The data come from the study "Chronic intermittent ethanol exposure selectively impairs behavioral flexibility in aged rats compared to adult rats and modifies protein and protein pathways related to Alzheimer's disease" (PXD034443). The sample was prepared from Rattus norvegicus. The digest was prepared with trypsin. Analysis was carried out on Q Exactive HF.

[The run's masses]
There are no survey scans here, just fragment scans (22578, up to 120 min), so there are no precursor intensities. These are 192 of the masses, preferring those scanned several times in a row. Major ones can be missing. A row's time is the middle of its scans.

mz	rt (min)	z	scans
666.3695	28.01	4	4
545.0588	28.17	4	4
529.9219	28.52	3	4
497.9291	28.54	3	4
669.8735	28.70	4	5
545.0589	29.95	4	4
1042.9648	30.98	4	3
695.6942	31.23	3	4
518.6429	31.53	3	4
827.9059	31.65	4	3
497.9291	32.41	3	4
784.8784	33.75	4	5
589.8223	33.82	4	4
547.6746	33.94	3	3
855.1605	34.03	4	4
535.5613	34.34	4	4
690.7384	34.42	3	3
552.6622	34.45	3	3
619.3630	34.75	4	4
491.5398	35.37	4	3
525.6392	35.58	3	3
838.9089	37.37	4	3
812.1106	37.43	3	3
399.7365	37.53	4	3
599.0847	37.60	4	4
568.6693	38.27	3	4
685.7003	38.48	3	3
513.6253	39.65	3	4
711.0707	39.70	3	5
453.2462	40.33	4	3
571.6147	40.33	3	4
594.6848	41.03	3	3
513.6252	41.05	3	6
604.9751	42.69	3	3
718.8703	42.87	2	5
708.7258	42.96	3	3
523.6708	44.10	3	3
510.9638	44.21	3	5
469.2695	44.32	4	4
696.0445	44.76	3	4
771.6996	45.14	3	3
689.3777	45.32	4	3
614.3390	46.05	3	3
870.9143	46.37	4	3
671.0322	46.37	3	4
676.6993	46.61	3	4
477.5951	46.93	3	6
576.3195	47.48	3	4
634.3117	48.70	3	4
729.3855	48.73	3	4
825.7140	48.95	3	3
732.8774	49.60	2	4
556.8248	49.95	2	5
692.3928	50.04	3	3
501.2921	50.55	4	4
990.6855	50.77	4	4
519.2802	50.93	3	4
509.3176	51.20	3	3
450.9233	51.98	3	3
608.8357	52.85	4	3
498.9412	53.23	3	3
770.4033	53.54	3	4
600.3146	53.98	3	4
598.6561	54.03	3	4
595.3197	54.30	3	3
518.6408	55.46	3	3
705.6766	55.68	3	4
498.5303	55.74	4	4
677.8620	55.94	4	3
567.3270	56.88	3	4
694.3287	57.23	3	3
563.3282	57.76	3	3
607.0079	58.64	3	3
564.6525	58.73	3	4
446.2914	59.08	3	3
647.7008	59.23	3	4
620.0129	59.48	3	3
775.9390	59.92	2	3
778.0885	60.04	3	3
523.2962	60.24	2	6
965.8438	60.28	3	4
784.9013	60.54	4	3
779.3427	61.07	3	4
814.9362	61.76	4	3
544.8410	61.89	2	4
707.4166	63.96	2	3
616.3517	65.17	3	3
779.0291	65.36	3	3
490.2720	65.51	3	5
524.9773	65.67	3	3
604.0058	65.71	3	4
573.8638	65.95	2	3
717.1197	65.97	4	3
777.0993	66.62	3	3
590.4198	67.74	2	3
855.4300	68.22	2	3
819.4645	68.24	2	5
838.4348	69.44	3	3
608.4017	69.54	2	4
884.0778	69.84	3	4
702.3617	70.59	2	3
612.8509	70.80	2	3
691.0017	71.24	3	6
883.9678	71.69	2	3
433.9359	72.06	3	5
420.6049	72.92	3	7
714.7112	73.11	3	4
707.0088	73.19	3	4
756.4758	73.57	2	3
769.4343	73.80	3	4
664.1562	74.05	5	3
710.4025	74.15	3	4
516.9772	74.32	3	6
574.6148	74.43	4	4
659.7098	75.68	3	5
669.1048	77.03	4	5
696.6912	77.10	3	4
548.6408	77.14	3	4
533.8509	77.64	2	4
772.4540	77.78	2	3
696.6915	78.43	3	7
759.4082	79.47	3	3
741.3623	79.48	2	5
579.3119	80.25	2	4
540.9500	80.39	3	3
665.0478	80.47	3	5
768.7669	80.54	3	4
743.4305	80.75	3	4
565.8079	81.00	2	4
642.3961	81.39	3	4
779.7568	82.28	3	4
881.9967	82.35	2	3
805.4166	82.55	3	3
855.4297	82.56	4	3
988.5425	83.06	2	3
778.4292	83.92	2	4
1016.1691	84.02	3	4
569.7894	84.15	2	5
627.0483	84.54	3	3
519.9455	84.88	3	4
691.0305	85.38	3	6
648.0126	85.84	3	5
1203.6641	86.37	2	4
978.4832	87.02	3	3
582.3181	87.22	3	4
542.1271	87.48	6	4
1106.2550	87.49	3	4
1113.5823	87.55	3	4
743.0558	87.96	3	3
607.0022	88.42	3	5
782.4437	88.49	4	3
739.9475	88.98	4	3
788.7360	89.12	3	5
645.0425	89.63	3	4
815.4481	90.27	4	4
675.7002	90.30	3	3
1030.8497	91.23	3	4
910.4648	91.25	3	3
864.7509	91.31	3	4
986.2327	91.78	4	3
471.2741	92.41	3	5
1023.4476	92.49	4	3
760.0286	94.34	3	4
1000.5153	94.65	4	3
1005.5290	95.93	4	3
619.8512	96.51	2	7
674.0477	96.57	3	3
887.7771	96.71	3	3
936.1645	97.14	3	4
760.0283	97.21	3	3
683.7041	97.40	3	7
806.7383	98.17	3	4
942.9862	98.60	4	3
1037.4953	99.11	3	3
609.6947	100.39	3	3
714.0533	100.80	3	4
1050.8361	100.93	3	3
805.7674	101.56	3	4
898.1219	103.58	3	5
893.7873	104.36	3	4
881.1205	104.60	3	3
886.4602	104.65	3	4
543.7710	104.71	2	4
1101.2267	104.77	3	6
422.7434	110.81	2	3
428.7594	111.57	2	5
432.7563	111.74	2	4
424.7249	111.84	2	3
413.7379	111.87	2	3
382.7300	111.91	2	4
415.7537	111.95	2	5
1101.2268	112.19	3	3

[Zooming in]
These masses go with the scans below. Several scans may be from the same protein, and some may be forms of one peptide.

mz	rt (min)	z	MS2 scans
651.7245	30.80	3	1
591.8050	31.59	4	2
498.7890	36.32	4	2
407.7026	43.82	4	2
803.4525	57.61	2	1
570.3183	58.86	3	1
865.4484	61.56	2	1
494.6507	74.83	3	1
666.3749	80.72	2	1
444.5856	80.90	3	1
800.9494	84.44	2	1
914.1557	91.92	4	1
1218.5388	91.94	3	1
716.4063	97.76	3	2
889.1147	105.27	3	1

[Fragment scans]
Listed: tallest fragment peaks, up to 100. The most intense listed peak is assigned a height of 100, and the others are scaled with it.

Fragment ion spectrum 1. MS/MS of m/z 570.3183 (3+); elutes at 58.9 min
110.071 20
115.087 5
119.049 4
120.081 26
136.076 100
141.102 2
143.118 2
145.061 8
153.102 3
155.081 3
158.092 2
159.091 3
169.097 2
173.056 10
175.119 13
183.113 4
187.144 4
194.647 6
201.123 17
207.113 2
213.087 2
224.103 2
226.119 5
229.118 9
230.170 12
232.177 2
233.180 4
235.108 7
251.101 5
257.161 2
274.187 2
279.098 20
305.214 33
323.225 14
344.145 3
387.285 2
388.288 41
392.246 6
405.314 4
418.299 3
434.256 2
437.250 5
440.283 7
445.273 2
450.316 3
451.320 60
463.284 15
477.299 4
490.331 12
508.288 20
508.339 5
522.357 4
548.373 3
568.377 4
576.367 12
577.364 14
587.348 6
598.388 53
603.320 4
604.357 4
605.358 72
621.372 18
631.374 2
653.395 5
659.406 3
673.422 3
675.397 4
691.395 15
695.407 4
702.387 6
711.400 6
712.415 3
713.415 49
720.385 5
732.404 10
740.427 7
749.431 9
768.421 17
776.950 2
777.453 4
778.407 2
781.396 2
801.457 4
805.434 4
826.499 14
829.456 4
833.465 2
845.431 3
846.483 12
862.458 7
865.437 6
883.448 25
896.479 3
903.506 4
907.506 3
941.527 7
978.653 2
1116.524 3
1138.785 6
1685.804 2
Peak annotations: 175.119 is y1; 274.187 is y2; 437.250 is y3; 508.288 is y4; 621.372 is y5; 749.431 is y6; 846.483 is y7; 903.506 is y8; 392.246 is b1; 463.284 is b2; 576.367 is b3; 691.395 is b4; 805.434 is b5; 862.458 is b6; 158.092 is y1-NH3; 257.161 is y2-NH3; 732.404 is y6-NH3; 829.456 is y7-NH3; 445.273 is b2-H2O; 845.431 is b6-NH3; 548.373 is a3; 136.076 is imm. Y; 305.214 is tag ion
Peptide: [+304.2071]-SALDNGPQIAYVR via the M+1 peak - secure, 99%
From: E3 ubiquitin-protein ligase (Itch, A0A0G2K9T1)

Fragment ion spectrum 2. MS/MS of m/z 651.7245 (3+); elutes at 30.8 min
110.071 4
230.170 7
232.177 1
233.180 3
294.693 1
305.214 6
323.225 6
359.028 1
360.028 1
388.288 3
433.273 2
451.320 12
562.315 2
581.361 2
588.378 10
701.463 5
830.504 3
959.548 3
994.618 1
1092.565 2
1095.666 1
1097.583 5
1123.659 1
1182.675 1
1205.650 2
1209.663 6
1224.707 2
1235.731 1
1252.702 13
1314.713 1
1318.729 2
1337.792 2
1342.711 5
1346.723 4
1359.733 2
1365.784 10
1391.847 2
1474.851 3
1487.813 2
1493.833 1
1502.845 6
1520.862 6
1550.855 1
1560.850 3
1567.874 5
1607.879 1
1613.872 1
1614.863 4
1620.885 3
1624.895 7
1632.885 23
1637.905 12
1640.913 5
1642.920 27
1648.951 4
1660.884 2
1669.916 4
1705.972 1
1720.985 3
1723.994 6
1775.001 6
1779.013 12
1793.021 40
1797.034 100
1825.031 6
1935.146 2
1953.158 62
Peak annotations: 451.320 is y1; 588.378 is y2; 294.693 is y2++; 701.463 is y3; 830.504 is y4; 959.548 is y5; 1391.847 is y6; 433.273 is b1; 562.315 is b2; 994.618 is b3; 1123.659 is b4; 1252.702 is b5; 1365.784 is b6; 1502.845 is b7; 1095.666 is a4; 1224.707 is a5; 1337.792 is a6; 1474.851 is a7; 1953.158 is p; 110.071 is imm. H; 305.214 is tag ion
Peptide: [+304.2071]-QEK[+304.2071]EELHK[+304.2071] - secure, 99%
From: Serine/threonine-protein kinase MRCK beta (Cdc42bpb, Q7TT49)

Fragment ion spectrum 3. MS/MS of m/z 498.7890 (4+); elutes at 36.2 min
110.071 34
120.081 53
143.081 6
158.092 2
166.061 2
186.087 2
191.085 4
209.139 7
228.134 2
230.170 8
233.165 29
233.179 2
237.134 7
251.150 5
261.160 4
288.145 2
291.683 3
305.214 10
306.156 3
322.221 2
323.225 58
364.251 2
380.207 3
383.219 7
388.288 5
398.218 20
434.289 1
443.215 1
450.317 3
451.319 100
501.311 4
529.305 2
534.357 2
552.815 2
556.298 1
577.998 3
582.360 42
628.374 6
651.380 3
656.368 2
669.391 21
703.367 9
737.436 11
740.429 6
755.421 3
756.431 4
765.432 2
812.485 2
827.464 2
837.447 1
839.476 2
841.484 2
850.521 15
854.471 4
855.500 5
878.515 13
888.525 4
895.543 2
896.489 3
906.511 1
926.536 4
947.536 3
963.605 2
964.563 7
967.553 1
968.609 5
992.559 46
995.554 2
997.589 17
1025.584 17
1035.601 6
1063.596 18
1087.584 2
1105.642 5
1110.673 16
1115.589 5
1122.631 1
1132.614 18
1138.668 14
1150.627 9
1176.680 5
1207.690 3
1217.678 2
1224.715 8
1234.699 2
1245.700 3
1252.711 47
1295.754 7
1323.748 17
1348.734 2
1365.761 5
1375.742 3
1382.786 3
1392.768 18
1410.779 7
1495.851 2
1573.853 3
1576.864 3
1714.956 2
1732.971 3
Peak annotations: 451.319 is y1; 582.360 is y2; 291.683 is y2++; 669.391 is y3; 740.429 is y4; 854.471 is y5; 967.553 is y6; 552.815 is y7++; 888.525 is b5; 1025.584 is b6; 1138.668 is b7; 1252.711 is b8; 1323.748 is b9; 1410.779 is b10; 434.289 is y1-NH3; 651.380 is y3-H2O; 837.447 is y5-NH3; 1087.584 is y7-NH3; 1234.699 is b8-H2O; 1392.768 is b10-H2O; 997.589 is a6; 1110.673 is a7; 1224.715 is a8; 1295.754 is a9; 1382.786 is a10; 158.092 is internal NA-CO; 186.087 is internal NA; 209.139 is internal HV-CO; 228.134 is internal LN; 237.134 is internal HV; 251.150 is internal IH; 110.071 is imm. H; 120.081 is imm. F; 305.214 is tag ion
Peptide: [+304.2071]-FIHVSHLNASMK[+304.2071] - secure, 99%
From: NADH dehydrogenase [ubiquinone] 1 alpha subcomplex subunit 9, mitochondrial (Ndufa9, Q5BK63)

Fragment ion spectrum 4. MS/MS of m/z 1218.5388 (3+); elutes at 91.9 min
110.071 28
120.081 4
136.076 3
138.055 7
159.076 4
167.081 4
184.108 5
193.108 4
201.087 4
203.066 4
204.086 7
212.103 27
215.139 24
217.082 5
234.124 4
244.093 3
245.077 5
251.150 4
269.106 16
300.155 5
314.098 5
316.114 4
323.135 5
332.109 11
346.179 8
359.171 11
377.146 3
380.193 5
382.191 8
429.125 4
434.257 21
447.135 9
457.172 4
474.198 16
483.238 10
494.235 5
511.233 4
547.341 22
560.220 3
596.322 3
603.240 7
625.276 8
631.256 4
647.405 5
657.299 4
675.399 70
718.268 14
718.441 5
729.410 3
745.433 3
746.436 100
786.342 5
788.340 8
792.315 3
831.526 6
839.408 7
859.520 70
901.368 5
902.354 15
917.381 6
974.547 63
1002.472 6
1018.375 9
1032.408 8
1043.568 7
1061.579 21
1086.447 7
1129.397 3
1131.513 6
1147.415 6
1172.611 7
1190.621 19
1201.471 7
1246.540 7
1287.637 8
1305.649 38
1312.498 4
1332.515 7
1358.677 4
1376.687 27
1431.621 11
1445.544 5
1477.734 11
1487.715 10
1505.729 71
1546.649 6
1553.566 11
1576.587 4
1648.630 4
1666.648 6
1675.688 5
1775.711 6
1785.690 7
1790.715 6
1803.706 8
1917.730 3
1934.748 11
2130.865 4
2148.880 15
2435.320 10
Peak annotations: 215.139 is y2; 346.179 is y3; 483.238 is y4; 596.322 is y5; 839.408 is y7; 1002.472 is y8; 1131.513 is y9; 1246.540 is y10; 1431.621 is y12; 1546.649 is y13; 1675.688 is y14; 1790.715 is y15; 2148.880 is y18; 434.257 is b1; 547.341 is b2; 675.399 is b3; 746.436 is b4; 859.520 is b5; 974.547 is b6; 1061.579 is b7; 1190.621 is b8; 1305.649 is b9; 1376.687 is b10; 1505.729 is b11; 2130.865 is y18-H2O; 729.410 is b4-NH3; 1043.568 is b7-H2O; 1172.611 is b8-H2O; 1287.637 is b9-H2O; 1358.677 is b10-H2O; 1487.715 is b11-H2O; 647.405 is a3; 718.441 is a4; 831.526 is a5; 1477.734 is a11; 184.108 is internal PN-CO; 201.087 is internal AE; 203.066 is internal DS; 212.103 is internal PN; 217.082 is internal SE; 244.093 is internal QD; 245.077 is internal ED; 251.150 is internal LH; 269.106 is internal HM; 300.155 is internal ALD; 314.098 is internal DSE-H2O; 316.114 is internal EDA; 332.109 is internal DSE; 359.171 is internal PNF; 377.146 is internal NFD; 380.193 is internal ELH; 382.191 is internal LHM; 447.135 is internal DSED; 474.198 is internal PNFD; 494.235 is internal NELH; 511.233 is internal ELHM; 603.240 is internal PNFDE; 718.268 is internal PNFDED; 110.071 is imm. H; 120.081 is imm. F; 136.076 is imm. Y
Peptide: [+304.2071]-ELQALDSEDAEPNFDEDGQDEYNELHMPV - secure, 99%
From: Anion exchange protein 3 (Slc4a3, P23348)

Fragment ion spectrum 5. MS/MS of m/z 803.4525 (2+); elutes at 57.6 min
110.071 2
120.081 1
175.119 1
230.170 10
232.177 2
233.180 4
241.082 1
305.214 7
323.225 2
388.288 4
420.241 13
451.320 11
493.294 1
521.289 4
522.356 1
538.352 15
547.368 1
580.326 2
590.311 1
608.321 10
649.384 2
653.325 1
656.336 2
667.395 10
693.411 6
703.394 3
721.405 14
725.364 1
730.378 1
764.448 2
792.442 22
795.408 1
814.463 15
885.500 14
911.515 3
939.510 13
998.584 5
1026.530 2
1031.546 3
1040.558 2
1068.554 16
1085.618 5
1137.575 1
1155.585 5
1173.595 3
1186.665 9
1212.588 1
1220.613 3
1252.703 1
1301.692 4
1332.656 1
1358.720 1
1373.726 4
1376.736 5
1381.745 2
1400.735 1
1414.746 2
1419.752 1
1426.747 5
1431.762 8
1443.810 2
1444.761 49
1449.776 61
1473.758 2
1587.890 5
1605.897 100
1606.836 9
Peak annotations: 451.320 is y1; 538.352 is y2; 667.395 is y3; 814.463 is y4; 885.500 is y5; 998.584 is y6; 1085.618 is y7; 1186.665 is y8; 420.241 is b1; 521.289 is b2; 608.321 is b3; 721.405 is b4; 792.442 is b5; 939.510 is b6; 1068.554 is b7; 1155.585 is b8; 649.384 is y3-H2O; 590.311 is b3-H2O; 703.394 is b4-H2O; 1137.575 is b8-H2O; 493.294 is a2; 580.326 is a3; 693.411 is a4; 764.448 is a5; 911.515 is a6; 1040.558 is a7; 1605.897 is p; 120.081 is imm. F; 305.214 is tag ion
Peptide: [+304.2071]-DTSLAFESK[+304.2071] - secure, 99%
From: Serine/threonine-protein kinase MRCK beta (Cdc42bpb, Q7TT49)

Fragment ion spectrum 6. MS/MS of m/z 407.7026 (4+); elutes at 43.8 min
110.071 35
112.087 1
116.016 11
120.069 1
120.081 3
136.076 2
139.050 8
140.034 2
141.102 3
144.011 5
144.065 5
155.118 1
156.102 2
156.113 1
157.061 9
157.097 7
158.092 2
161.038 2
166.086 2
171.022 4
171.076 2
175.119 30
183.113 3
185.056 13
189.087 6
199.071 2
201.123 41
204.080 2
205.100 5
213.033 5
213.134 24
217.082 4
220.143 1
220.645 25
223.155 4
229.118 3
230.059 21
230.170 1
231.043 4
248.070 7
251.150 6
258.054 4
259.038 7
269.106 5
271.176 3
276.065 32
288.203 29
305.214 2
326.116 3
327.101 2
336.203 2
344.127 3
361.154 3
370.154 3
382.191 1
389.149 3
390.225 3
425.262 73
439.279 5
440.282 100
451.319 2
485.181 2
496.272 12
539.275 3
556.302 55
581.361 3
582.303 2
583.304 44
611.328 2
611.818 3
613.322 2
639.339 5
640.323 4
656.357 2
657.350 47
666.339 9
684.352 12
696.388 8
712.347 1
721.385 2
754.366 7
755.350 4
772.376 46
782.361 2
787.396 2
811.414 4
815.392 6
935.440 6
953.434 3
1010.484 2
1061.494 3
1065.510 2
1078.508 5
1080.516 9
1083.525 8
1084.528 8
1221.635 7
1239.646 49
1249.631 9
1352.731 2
Peak annotations: 175.119 is y1; 288.203 is y2; 425.262 is y3; 213.134 is y3++; 556.302 is y4; 657.350 is y5; 772.376 is y6; 935.440 is y7; 158.092 is y1-NH3; 271.176 is y2-NH3; 539.275 is y4-NH3; 639.339 is y5-H2O; 640.323 is y5-NH3; 754.366 is y6-H2O; 755.350 is y6-NH3; 953.434 is b5-H2O; 370.154 is internal TMH; 382.191 is internal MHL; 485.181 is internal DTMH; 110.071 is imm. H; 112.087 is imm. R-NH3; 136.076 is imm. Y; 305.214 is tag ion
Peptide: [+304.2071]-C[+57.0215]DIYDTMHLR - secure, 99%
From: NADH dehydrogenase [ubiquinone] 1 alpha subcomplex subunit 9, mitochondrial (Ndufa9, Q5BK63)

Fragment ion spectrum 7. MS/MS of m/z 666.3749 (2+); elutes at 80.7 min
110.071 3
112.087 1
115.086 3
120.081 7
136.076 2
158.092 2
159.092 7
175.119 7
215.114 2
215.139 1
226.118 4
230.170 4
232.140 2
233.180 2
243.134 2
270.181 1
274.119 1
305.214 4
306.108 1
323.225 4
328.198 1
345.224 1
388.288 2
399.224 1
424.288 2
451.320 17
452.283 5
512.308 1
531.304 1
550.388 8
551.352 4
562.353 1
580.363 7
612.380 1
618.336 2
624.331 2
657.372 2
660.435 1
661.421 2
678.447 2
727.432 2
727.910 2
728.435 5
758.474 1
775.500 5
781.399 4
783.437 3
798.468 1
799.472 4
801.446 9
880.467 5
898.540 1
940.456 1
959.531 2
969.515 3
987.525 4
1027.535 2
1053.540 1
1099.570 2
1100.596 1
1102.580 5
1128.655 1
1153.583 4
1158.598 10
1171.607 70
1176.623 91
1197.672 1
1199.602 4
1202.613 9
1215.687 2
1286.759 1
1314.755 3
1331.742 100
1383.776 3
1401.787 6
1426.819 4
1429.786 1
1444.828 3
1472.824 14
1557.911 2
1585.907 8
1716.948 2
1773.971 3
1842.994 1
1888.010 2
Peak annotations: 175.119 is y1; 232.140 is y2; 345.224 is y3; 531.304 is y4; 618.336 is y5; 781.399 is y6; 880.467 is y7; 452.283 is b1; 551.352 is b2; 801.446 is b4; 987.525 is b5; 158.092 is y1-NH3; 215.114 is y2-NH3; 328.198 is y3-NH3; 783.437 is b4-H2O; 969.515 is b5-H2O; 424.288 is a1; 959.531 is a5; 657.372 is p-H2O++; 1331.742 is p; 112.087 is imm. R-NH3; 120.081 is imm. F; 136.076 is imm. Y; 159.092 is imm. W; 305.214 is tag ion
Peptide: [+304.2071]-FVYSWIGR - probable, 90%
From: NADH dehydrogenase [ubiquinone] 1 alpha subcomplex subunit 9, mitochondrial (Ndufa9, Q5BK63)

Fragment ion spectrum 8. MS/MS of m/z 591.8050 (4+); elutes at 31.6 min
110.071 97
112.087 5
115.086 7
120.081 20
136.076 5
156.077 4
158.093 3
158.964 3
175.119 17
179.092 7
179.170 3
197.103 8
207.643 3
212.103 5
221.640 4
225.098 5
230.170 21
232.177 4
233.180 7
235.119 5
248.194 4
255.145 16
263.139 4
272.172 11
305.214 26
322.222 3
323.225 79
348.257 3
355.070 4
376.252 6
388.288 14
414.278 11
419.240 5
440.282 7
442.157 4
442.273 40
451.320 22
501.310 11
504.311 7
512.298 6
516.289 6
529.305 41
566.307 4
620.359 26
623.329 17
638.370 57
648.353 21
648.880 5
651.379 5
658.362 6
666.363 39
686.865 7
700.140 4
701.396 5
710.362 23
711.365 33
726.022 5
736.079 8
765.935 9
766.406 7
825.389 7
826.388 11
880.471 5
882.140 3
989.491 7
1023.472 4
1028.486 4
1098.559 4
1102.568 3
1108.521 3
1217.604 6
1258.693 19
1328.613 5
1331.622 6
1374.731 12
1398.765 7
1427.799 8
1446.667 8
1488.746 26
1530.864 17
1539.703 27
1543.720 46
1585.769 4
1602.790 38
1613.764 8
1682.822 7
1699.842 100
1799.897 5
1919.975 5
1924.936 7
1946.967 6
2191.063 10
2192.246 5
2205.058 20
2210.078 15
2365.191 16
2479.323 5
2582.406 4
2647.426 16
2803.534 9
Peak annotations: 175.119 is y1; 272.172 is y2; 419.240 is y3; 566.307 is y4; 623.329 is y5; 710.362 is y6; 825.389 is y7; 686.865 is y9++; 442.273 is b1; 221.640 is b1++; 529.305 is b2; 666.363 is b3; 255.145 is b4+++; 158.093 is y1-NH3; 648.353 is b3-H2O; 414.278 is a1; 501.310 is a2; 638.370 is a3; 442.157 is internal PNDD; 989.491 is internal PNDDK[+304.2071]D; 110.071 is imm. H; 112.087 is imm. R-NH3; 120.081 is imm. F; 305.214 is tag ion
Peptide: [+304.2071]-HSHPNDDK[+304.2071]DSGFFPR - secure, 99%
From: Anion exchange protein 3 (Slc4a3, P23348)

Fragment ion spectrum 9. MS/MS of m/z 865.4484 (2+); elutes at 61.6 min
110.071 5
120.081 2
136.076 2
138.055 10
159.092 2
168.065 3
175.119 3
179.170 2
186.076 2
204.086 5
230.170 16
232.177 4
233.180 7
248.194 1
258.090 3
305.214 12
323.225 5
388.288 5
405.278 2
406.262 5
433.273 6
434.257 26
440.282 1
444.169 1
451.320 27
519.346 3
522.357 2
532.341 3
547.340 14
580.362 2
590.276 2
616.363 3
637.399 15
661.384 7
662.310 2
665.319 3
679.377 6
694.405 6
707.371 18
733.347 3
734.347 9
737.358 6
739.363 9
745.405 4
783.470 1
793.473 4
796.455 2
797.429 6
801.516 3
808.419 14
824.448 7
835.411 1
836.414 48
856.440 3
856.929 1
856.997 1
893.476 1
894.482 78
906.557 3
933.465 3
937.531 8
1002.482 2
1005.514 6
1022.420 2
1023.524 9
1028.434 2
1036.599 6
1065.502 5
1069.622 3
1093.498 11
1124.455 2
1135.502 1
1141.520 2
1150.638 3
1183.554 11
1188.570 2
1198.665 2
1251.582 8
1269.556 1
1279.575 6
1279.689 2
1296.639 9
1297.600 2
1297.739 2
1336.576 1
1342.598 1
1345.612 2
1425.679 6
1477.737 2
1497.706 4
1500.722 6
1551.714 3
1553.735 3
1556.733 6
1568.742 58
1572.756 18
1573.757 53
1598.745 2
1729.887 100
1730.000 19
Peak annotations: 451.320 is y1; 637.399 is y2; 797.429 is y3; 894.482 is y4; 1023.524 is y5; 1183.554 is y6; 1296.639 is y7; 434.257 is b1; 547.340 is b2; 707.371 is b3; 836.414 is b4; 933.465 is b5; 1093.498 is b6; 1279.575 is b7; 1005.514 is y5-H2O; 406.262 is a1; 519.346 is a2; 679.377 is a3; 808.419 is a4; 1065.502 is a6; 1251.582 is a7; 856.440 is p-H2O++; 856.929 is p-NH3++; 1729.887 is p; 444.169 is internal PC[+57.0215]W; 159.092 is imm. W; 305.214 is tag ion
Peptide: [+304.2071]-ELC[+57.0215]EPC[+57.0215]WK[+304.2071] - secure, 99%
From: Tuberin (Tsc2, P49816)
Likely co-fragmented peptide: [+304.2071]-QVEYLVNEK[+304.2071] (2+, m/z 865.50): 532.341 is b2; 580.362 is y2; 661.384 is b3; 694.405 is y3; 793.473 is y4; 824.448 is b4; 906.557 is y5; 937.531 is b5; 1036.599 is b6; 1069.622 is y6; 1150.638 is b7; 1198.665 is y7; 1279.689 is b8; 1297.739 is y8

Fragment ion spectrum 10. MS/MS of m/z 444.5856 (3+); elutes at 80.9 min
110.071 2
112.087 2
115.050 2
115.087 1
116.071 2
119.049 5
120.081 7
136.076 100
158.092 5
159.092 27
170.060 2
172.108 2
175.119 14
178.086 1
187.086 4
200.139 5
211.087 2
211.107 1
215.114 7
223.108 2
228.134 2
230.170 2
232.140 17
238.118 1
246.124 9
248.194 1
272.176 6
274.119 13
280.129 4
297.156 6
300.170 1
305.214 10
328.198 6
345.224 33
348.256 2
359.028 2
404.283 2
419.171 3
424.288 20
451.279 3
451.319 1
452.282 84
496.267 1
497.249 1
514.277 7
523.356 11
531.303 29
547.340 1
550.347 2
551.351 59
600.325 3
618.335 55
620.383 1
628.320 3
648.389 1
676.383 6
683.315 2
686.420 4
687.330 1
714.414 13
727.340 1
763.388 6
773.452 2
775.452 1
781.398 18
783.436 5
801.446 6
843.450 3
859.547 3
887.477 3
The same neutral mass as scan 7, in a different charge state and at about the same time. Recurring here: scan 7's b2, b4, y1, y2, y3, y4, y5 and y6.
Peak annotations: 175.119 is y1; 232.140 is y2; 345.224 is y3; 531.303 is y4; 618.335 is y5; 781.398 is y6; 452.282 is b1; 551.351 is b2; 714.414 is b3; 801.446 is b4; 158.092 is y1-NH3; 215.114 is y2-NH3; 328.198 is y3-NH3; 514.277 is y4-NH3; 600.325 is y5-H2O; 763.388 is y6-H2O; 783.436 is b4-H2O; 424.288 is a1; 523.356 is a2; 686.420 is a3; 773.452 is a4; 246.124 is internal SW-CO; 272.176 is internal WI-CO; 274.119 is internal SW; 300.170 is internal WI; 112.087 is imm. R-NH3; 120.081 is imm. F; 136.076 is imm. Y; 159.092 is imm. W; 305.214 is tag ion
Peptide: [+304.2071]-FVYSWIGR - secure, 99%
From: NADH dehydrogenase [ubiquinone] 1 alpha subcomplex subunit 9, mitochondrial (Ndufa9, Q5BK63)

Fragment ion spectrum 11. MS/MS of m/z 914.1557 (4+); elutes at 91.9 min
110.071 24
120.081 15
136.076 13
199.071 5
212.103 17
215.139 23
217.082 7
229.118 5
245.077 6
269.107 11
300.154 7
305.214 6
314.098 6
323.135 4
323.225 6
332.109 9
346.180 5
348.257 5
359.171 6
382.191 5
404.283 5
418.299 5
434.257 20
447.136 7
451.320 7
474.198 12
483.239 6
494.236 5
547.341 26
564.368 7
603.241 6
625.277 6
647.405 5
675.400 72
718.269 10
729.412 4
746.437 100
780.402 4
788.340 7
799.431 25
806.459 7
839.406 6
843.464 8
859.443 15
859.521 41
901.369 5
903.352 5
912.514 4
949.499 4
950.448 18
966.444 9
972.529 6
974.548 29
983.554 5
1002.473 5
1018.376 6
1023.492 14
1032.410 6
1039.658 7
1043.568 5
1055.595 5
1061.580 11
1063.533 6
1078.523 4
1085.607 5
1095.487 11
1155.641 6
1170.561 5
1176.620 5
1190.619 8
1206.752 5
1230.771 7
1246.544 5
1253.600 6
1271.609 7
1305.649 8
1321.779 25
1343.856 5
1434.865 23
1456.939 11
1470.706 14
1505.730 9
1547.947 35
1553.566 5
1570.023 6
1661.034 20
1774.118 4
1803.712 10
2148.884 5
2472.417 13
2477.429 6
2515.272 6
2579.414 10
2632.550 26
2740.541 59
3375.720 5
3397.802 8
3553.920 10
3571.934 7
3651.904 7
Same neutral mass as scan 4, in a different charge state and at about the same time. The peaks in common include that scan's b11, y2, y3, y4, y7, y8, y10 and y18.
Peak annotations: 215.139 is y2; 346.180 is y3; 483.239 is y4; 839.406 is y7; 1002.473 is y8; 1246.544 is y10; 2148.884 is y18; 434.257 is b1; 547.341 is b2; 675.400 is b3; 746.437 is b4; 859.521 is b5; 974.548 is b6; 1061.580 is b7; 1190.619 is b8; 1305.649 is b9; 1505.730 is b11; 729.412 is b4-NH3; 1043.568 is b7-H2O; 647.405 is a3; 300.154 is internal ALD; 314.098 is internal DSE-H2O; 332.109 is internal DSE; 359.171 is internal PNF; 382.191 is internal LHM; 447.136 is internal DSED; 474.198 is internal PNFD; 494.236 is internal NELH; 603.241 is internal PNFDE; 718.269 is internal PNFDED; 110.071 is imm. H; 120.081 is imm. F; 136.076 is imm. Y; 305.214 is tag ion
Peptide: [+304.2071]-ELQALDSEDAEPNFDEDGQDEYNELHMPV - secure, 99%
From: Anion exchange protein 3 (Slc4a3, P23348)

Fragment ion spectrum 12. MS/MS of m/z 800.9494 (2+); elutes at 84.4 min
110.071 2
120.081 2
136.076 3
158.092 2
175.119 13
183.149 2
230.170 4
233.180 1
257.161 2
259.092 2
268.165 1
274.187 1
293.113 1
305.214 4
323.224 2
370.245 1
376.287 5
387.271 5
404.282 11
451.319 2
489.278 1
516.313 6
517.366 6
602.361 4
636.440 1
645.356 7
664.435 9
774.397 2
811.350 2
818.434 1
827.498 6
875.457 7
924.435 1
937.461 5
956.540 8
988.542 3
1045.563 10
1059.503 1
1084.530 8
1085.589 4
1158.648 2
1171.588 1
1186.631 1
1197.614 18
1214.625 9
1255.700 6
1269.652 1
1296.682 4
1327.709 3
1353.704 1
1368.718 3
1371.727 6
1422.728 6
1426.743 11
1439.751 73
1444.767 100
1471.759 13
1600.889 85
Peak annotations: 175.119 is y1; 274.187 is y2; 387.271 is y3; 516.313 is y4; 645.356 is y5; 774.397 is y6; 937.461 is y7; 1084.530 is y8; 1197.614 is y9; 404.282 is b1; 517.366 is b2; 664.435 is b3; 827.498 is b4; 956.540 is b5; 1085.589 is b6; 1214.625 is b7; 1327.709 is b8; 158.092 is y1-NH3; 257.161 is y2-NH3; 370.245 is y3-NH3; 376.287 is a1; 636.440 is a3; 1186.631 is a7; 1600.889 is p; 120.081 is imm. F; 136.076 is imm. Y; 305.214 is tag ion
Peptide: [+304.2071]-VLFYEEELVR - secure, 99%
From: Serine/threonine-protein kinase MRCK beta (Cdc42bpb, Q7TT49)

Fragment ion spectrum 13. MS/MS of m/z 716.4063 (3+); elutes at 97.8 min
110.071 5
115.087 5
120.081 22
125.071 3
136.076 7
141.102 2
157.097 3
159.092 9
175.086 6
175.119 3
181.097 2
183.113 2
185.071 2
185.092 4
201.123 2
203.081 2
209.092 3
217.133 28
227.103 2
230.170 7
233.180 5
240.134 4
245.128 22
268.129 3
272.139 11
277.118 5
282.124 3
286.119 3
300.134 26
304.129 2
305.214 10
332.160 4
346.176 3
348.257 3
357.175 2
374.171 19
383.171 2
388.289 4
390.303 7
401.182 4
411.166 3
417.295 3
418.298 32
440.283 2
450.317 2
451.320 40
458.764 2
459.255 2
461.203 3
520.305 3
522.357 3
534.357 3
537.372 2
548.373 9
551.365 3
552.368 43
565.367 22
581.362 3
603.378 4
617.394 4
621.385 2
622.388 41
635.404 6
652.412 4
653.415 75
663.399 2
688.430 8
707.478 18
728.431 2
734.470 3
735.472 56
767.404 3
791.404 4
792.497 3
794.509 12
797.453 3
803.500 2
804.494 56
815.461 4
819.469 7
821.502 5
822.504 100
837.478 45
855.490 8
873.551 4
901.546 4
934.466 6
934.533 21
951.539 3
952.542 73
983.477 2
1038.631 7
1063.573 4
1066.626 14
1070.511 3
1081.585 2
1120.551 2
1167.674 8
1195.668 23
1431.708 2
Peak annotations: 451.320 is y1; 552.368 is y2; 653.415 is y3; 855.490 is y4; 952.542 is y5; 1081.585 is y6; 418.298 is b1; 565.367 is b2; 622.388 is b3; 735.472 is b4; 822.504 is b5; 1066.626 is b7; 1195.668 is b8; 534.357 is y2-H2O; 635.404 is y3-H2O; 837.478 is y4-H2O; 934.533 is y5-H2O; 1063.573 is y6-H2O; 804.494 is b5-H2O; 901.546 is b6-H2O; 390.303 is a1; 537.372 is a2; 707.478 is a4; 794.509 is a5; 1038.631 is a7; 1167.674 is a8; 157.097 is internal SP-CO; 183.113 is internal LS-H2O; 185.092 is internal SP; 201.123 is internal LS; 209.092 is internal EP-H2O; 217.133 is internal PF-CO; 227.103 is internal EP; 245.128 is internal PF; 272.139 is internal PW[+15.9949]-CO; 277.118 is internal FE; 286.119 is internal W[+15.9949]T-H2O; 300.134 is internal PW[+15.9949]; 304.129 is internal W[+15.9949]T; 332.160 is internal SPF; 374.171 is internal PFE; 383.171 is internal PW[+15.9949]T-H2O; 401.182 is internal PW[+15.9949]T; 461.203 is internal SPFE; 120.081 is imm. F; 159.092 is imm. W; 305.214 is tag ion
Peptide: [+304.2071]-LFGLSPFEPW[+15.9949]TTK[+304.2071] - favoured, 75%
From: NADH dehydrogenase [ubiquinone] 1 alpha subcomplex subunit 9, mitochondrial (Ndufa9, Q5BK63), if the peptide is right

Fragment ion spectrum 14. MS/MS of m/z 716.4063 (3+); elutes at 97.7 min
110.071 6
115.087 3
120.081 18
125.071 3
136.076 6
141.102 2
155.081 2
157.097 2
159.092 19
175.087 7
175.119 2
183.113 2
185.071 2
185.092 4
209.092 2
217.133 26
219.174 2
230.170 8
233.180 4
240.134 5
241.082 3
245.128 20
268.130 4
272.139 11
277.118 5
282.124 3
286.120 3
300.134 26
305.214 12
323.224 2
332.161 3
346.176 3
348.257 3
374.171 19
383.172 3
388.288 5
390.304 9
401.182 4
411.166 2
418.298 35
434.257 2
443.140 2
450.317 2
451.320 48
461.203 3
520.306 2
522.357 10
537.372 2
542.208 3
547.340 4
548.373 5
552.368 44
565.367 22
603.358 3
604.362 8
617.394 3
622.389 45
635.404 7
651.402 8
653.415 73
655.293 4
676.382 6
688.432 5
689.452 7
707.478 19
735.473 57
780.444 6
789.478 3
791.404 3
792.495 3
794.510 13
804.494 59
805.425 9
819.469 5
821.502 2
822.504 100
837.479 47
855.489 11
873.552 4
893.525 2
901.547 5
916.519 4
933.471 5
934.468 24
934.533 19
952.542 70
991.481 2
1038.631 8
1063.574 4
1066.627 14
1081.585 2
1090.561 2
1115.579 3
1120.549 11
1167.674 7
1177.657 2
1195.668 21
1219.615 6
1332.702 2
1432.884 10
Peak annotations: 451.320 is y1; 552.368 is y2; 653.415 is y3; 855.489 is y4; 952.542 is y5; 1081.585 is y6; 418.298 is b1; 565.367 is b2; 622.389 is b3; 735.473 is b4; 822.504 is b5; 1066.627 is b7; 1195.668 is b8; 635.404 is y3-H2O; 837.479 is y4-H2O; 934.533 is y5-H2O; 1063.574 is y6-H2O; 804.494 is b5-H2O; 901.547 is b6-H2O; 1177.657 is b8-H2O; 390.304 is a1; 537.372 is a2; 707.478 is a4; 794.510 is a5; 1038.631 is a7; 1167.674 is a8; 157.097 is internal SP-CO; 185.092 is internal SP; 217.133 is internal PF-CO; 245.128 is internal PF; 272.139 is internal PW[+15.9949]-CO; 277.118 is internal FE; 300.134 is internal PW[+15.9949]; 332.161 is internal SPF; 374.171 is internal PFE; 383.172 is internal PW[+15.9949]T-H2O; 401.182 is internal PW[+15.9949]T; 461.203 is internal SPFE; 120.081 is imm. F; 159.092 is imm. W; 305.214 is tag ion
Peptide: [+304.2071]-LFGLSPFEPW[+15.9949]TTK[+304.2071] - favoured, 75%
From: NADH dehydrogenase [ubiquinone] 1 alpha subcomplex subunit 9, mitochondrial (Ndufa9, Q5BK63), if the peptide is right

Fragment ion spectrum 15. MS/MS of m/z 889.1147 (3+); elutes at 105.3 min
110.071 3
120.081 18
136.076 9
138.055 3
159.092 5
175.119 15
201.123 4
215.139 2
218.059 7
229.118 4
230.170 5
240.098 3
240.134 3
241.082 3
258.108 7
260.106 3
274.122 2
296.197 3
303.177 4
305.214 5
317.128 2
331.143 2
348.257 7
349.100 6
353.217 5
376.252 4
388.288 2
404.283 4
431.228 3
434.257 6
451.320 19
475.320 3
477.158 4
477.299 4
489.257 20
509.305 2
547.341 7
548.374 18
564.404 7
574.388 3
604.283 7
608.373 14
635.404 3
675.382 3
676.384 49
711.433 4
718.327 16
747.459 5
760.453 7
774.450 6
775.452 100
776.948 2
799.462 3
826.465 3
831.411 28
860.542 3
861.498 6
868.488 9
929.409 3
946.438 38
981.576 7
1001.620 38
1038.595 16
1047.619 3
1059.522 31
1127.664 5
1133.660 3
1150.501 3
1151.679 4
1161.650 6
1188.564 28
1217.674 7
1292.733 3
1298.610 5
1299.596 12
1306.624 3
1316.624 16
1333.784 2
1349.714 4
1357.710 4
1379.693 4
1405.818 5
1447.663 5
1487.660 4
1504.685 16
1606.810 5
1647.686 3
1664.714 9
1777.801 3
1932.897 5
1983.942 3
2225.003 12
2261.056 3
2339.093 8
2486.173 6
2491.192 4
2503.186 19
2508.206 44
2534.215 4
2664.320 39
Peak annotations: 175.119 is y1; 303.177 is y2; 489.257 is y3; 604.283 is y4; 718.327 is y5; 831.411 is y6; 946.438 is y7; 1059.522 is y8; 1188.564 is y9; 1316.624 is y10; 1447.663 is y11; 1504.685 is y12; 1664.714 is y13; 1777.801 is y14; 434.257 is b1; 547.341 is b2; 676.384 is b3; 775.452 is b4; 1001.620 is b6; 1161.650 is b7; 1349.714 is b9; 1606.810 is b11; 929.409 is y7-NH3; 1298.610 is y10-H2O; 1299.596 is y10-NH3; 1487.660 is y12-NH3; 1647.686 is y13-NH3; 747.459 is a4; 1133.660 is a7; 201.123 is internal EV-CO; 218.059 is internal C[+57.0215]G; 229.118 is internal EV; 240.098 is internal QE-H2O; 258.108 is internal QE; 260.106 is internal MQ; 274.122 is internal LC[+57.0215]; 317.128 is internal GMQ; 331.143 is internal LC[+57.0215]G; 349.100 is internal C[+57.0215]GM; 477.158 is internal C[+57.0215]GMQ; 159.092 is imm. W; 305.214 is tag ion
Peptide: [+304.2071]-ELEVLLC[+57.0215]GMQEIDLNDWQR - secure, 99%
From: E3 ubiquitin-protein ligase (Itch, A0A0G2K9T1)

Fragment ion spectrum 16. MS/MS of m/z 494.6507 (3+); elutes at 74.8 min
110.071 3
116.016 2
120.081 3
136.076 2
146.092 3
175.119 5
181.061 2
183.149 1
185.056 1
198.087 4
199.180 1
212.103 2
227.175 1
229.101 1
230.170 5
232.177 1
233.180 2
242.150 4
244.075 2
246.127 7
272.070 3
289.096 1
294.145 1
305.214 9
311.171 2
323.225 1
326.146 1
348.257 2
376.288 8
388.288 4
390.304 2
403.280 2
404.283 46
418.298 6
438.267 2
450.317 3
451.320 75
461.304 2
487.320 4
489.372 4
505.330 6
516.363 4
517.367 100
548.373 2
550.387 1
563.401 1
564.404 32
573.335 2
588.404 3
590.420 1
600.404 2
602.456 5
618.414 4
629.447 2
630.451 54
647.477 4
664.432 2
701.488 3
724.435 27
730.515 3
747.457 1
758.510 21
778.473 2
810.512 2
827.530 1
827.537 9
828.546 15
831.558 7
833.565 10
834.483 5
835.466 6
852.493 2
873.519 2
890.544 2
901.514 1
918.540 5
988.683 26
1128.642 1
Peak annotations: 451.320 is y1; 564.404 is y2; 724.435 is y3; 852.493 is y4; 404.283 is b1; 517.367 is b2; 630.451 is b3; 758.510 is b4; 918.540 is b5; 834.483 is y4-H2O; 835.466 is y4-NH3; 901.514 is b5-NH3; 376.288 is a1; 489.372 is a2; 602.456 is a3; 730.515 is a4; 890.544 is a5; 199.180 is internal LL-CO; 227.175 is internal LL; 242.150 is internal LQ; 289.096 is internal QC[+57.0215]; 305.214 is tag ion
Peptide: [+304.2071]-VLLQC[+57.0215]LK[+304.2071] - secure, 99%
From: Tuberin (Tsc2, P49816)

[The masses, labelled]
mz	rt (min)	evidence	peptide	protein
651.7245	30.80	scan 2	[+304.2071]-QEK[+304.2071]EELHK[+304.2071]	Cdc42bpb
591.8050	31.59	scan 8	[+304.2071]-HSHPNDDK[+304.2071]DSGFFPR	Slc4a3
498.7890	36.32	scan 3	[+304.2071]-FIHVSHLNASMK[+304.2071]	Ndufa9
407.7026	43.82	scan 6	[+304.2071]-C[+57.0215]DIYDTMHLR	Ndufa9
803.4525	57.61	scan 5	[+304.2071]-DTSLAFESK[+304.2071]	Cdc42bpb
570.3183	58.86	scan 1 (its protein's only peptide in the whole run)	[+304.2071]-SALDNGPQIAYVR via the M+1 peak	Itch (rests on one peptide)
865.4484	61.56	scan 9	[+304.2071]-ELC[+57.0215]EPC[+57.0215]WK[+304.2071]	Tsc2
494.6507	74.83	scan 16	[+304.2071]-VLLQC[+57.0215]LK[+304.2071]	Tsc2
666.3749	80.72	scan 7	[+304.2071]-FVYSWIGR	Ndufa9
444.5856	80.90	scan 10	[+304.2071]-FVYSWIGR	Ndufa9
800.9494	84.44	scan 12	[+304.2071]-VLFYEEELVR	Cdc42bpb
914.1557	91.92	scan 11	[+304.2071]-ELQALDSEDAEPNFDEDGQDEYNELHMPV	Slc4a3
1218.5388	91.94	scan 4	[+304.2071]-ELQALDSEDAEPNFDEDGQDEYNELHMPV	Slc4a3
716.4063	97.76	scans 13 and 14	[+304.2071]-LFGLSPFEPW[+15.9949]TTK[+304.2071] (uncertain)	Ndufa9, if the peptide is right
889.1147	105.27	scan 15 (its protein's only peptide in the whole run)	[+304.2071]-ELEVLLC[+57.0215]GMQEIDLNDWQR	Itch (rests on one peptide)

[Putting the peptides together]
- Scans 1 and 15: 2 peptides of E3 ubiquitin-protein ligase (Itch, A0A0G2K9T1). These scans cover residues 475-487 and 738-756 of its 864 residues.
- Scans 2, 5 and 12: 3 peptides of Serine/threonine-protein kinase MRCK beta (Cdc42bpb, Q7TT49). These scans cover residues 540-547, 694-703 and 902-910 of its 1713 residues.
- Scans 3, 6, 7 and 10: 3 peptides of NADH dehydrogenase [ubiquinone] 1 alpha subcomplex subunit 9, mitochondrial (Ndufa9, Q5BK63). These scans cover residues 86-95, 164-175 and 296-303 of its 377 residues. Scans 13 and 14 may belong here too.
- Scans 4, 8 and 11: 2 peptides of Anion exchange protein 3 (Slc4a3, P23348). These scans cover residues 424-438 and 1199-1227 of its 1227 residues.
- Scans 9 and 16: 2 peptides of Tuberin (Tsc2, P49816). These scans cover residues 251-258 and 692-698 of its 1809 residues.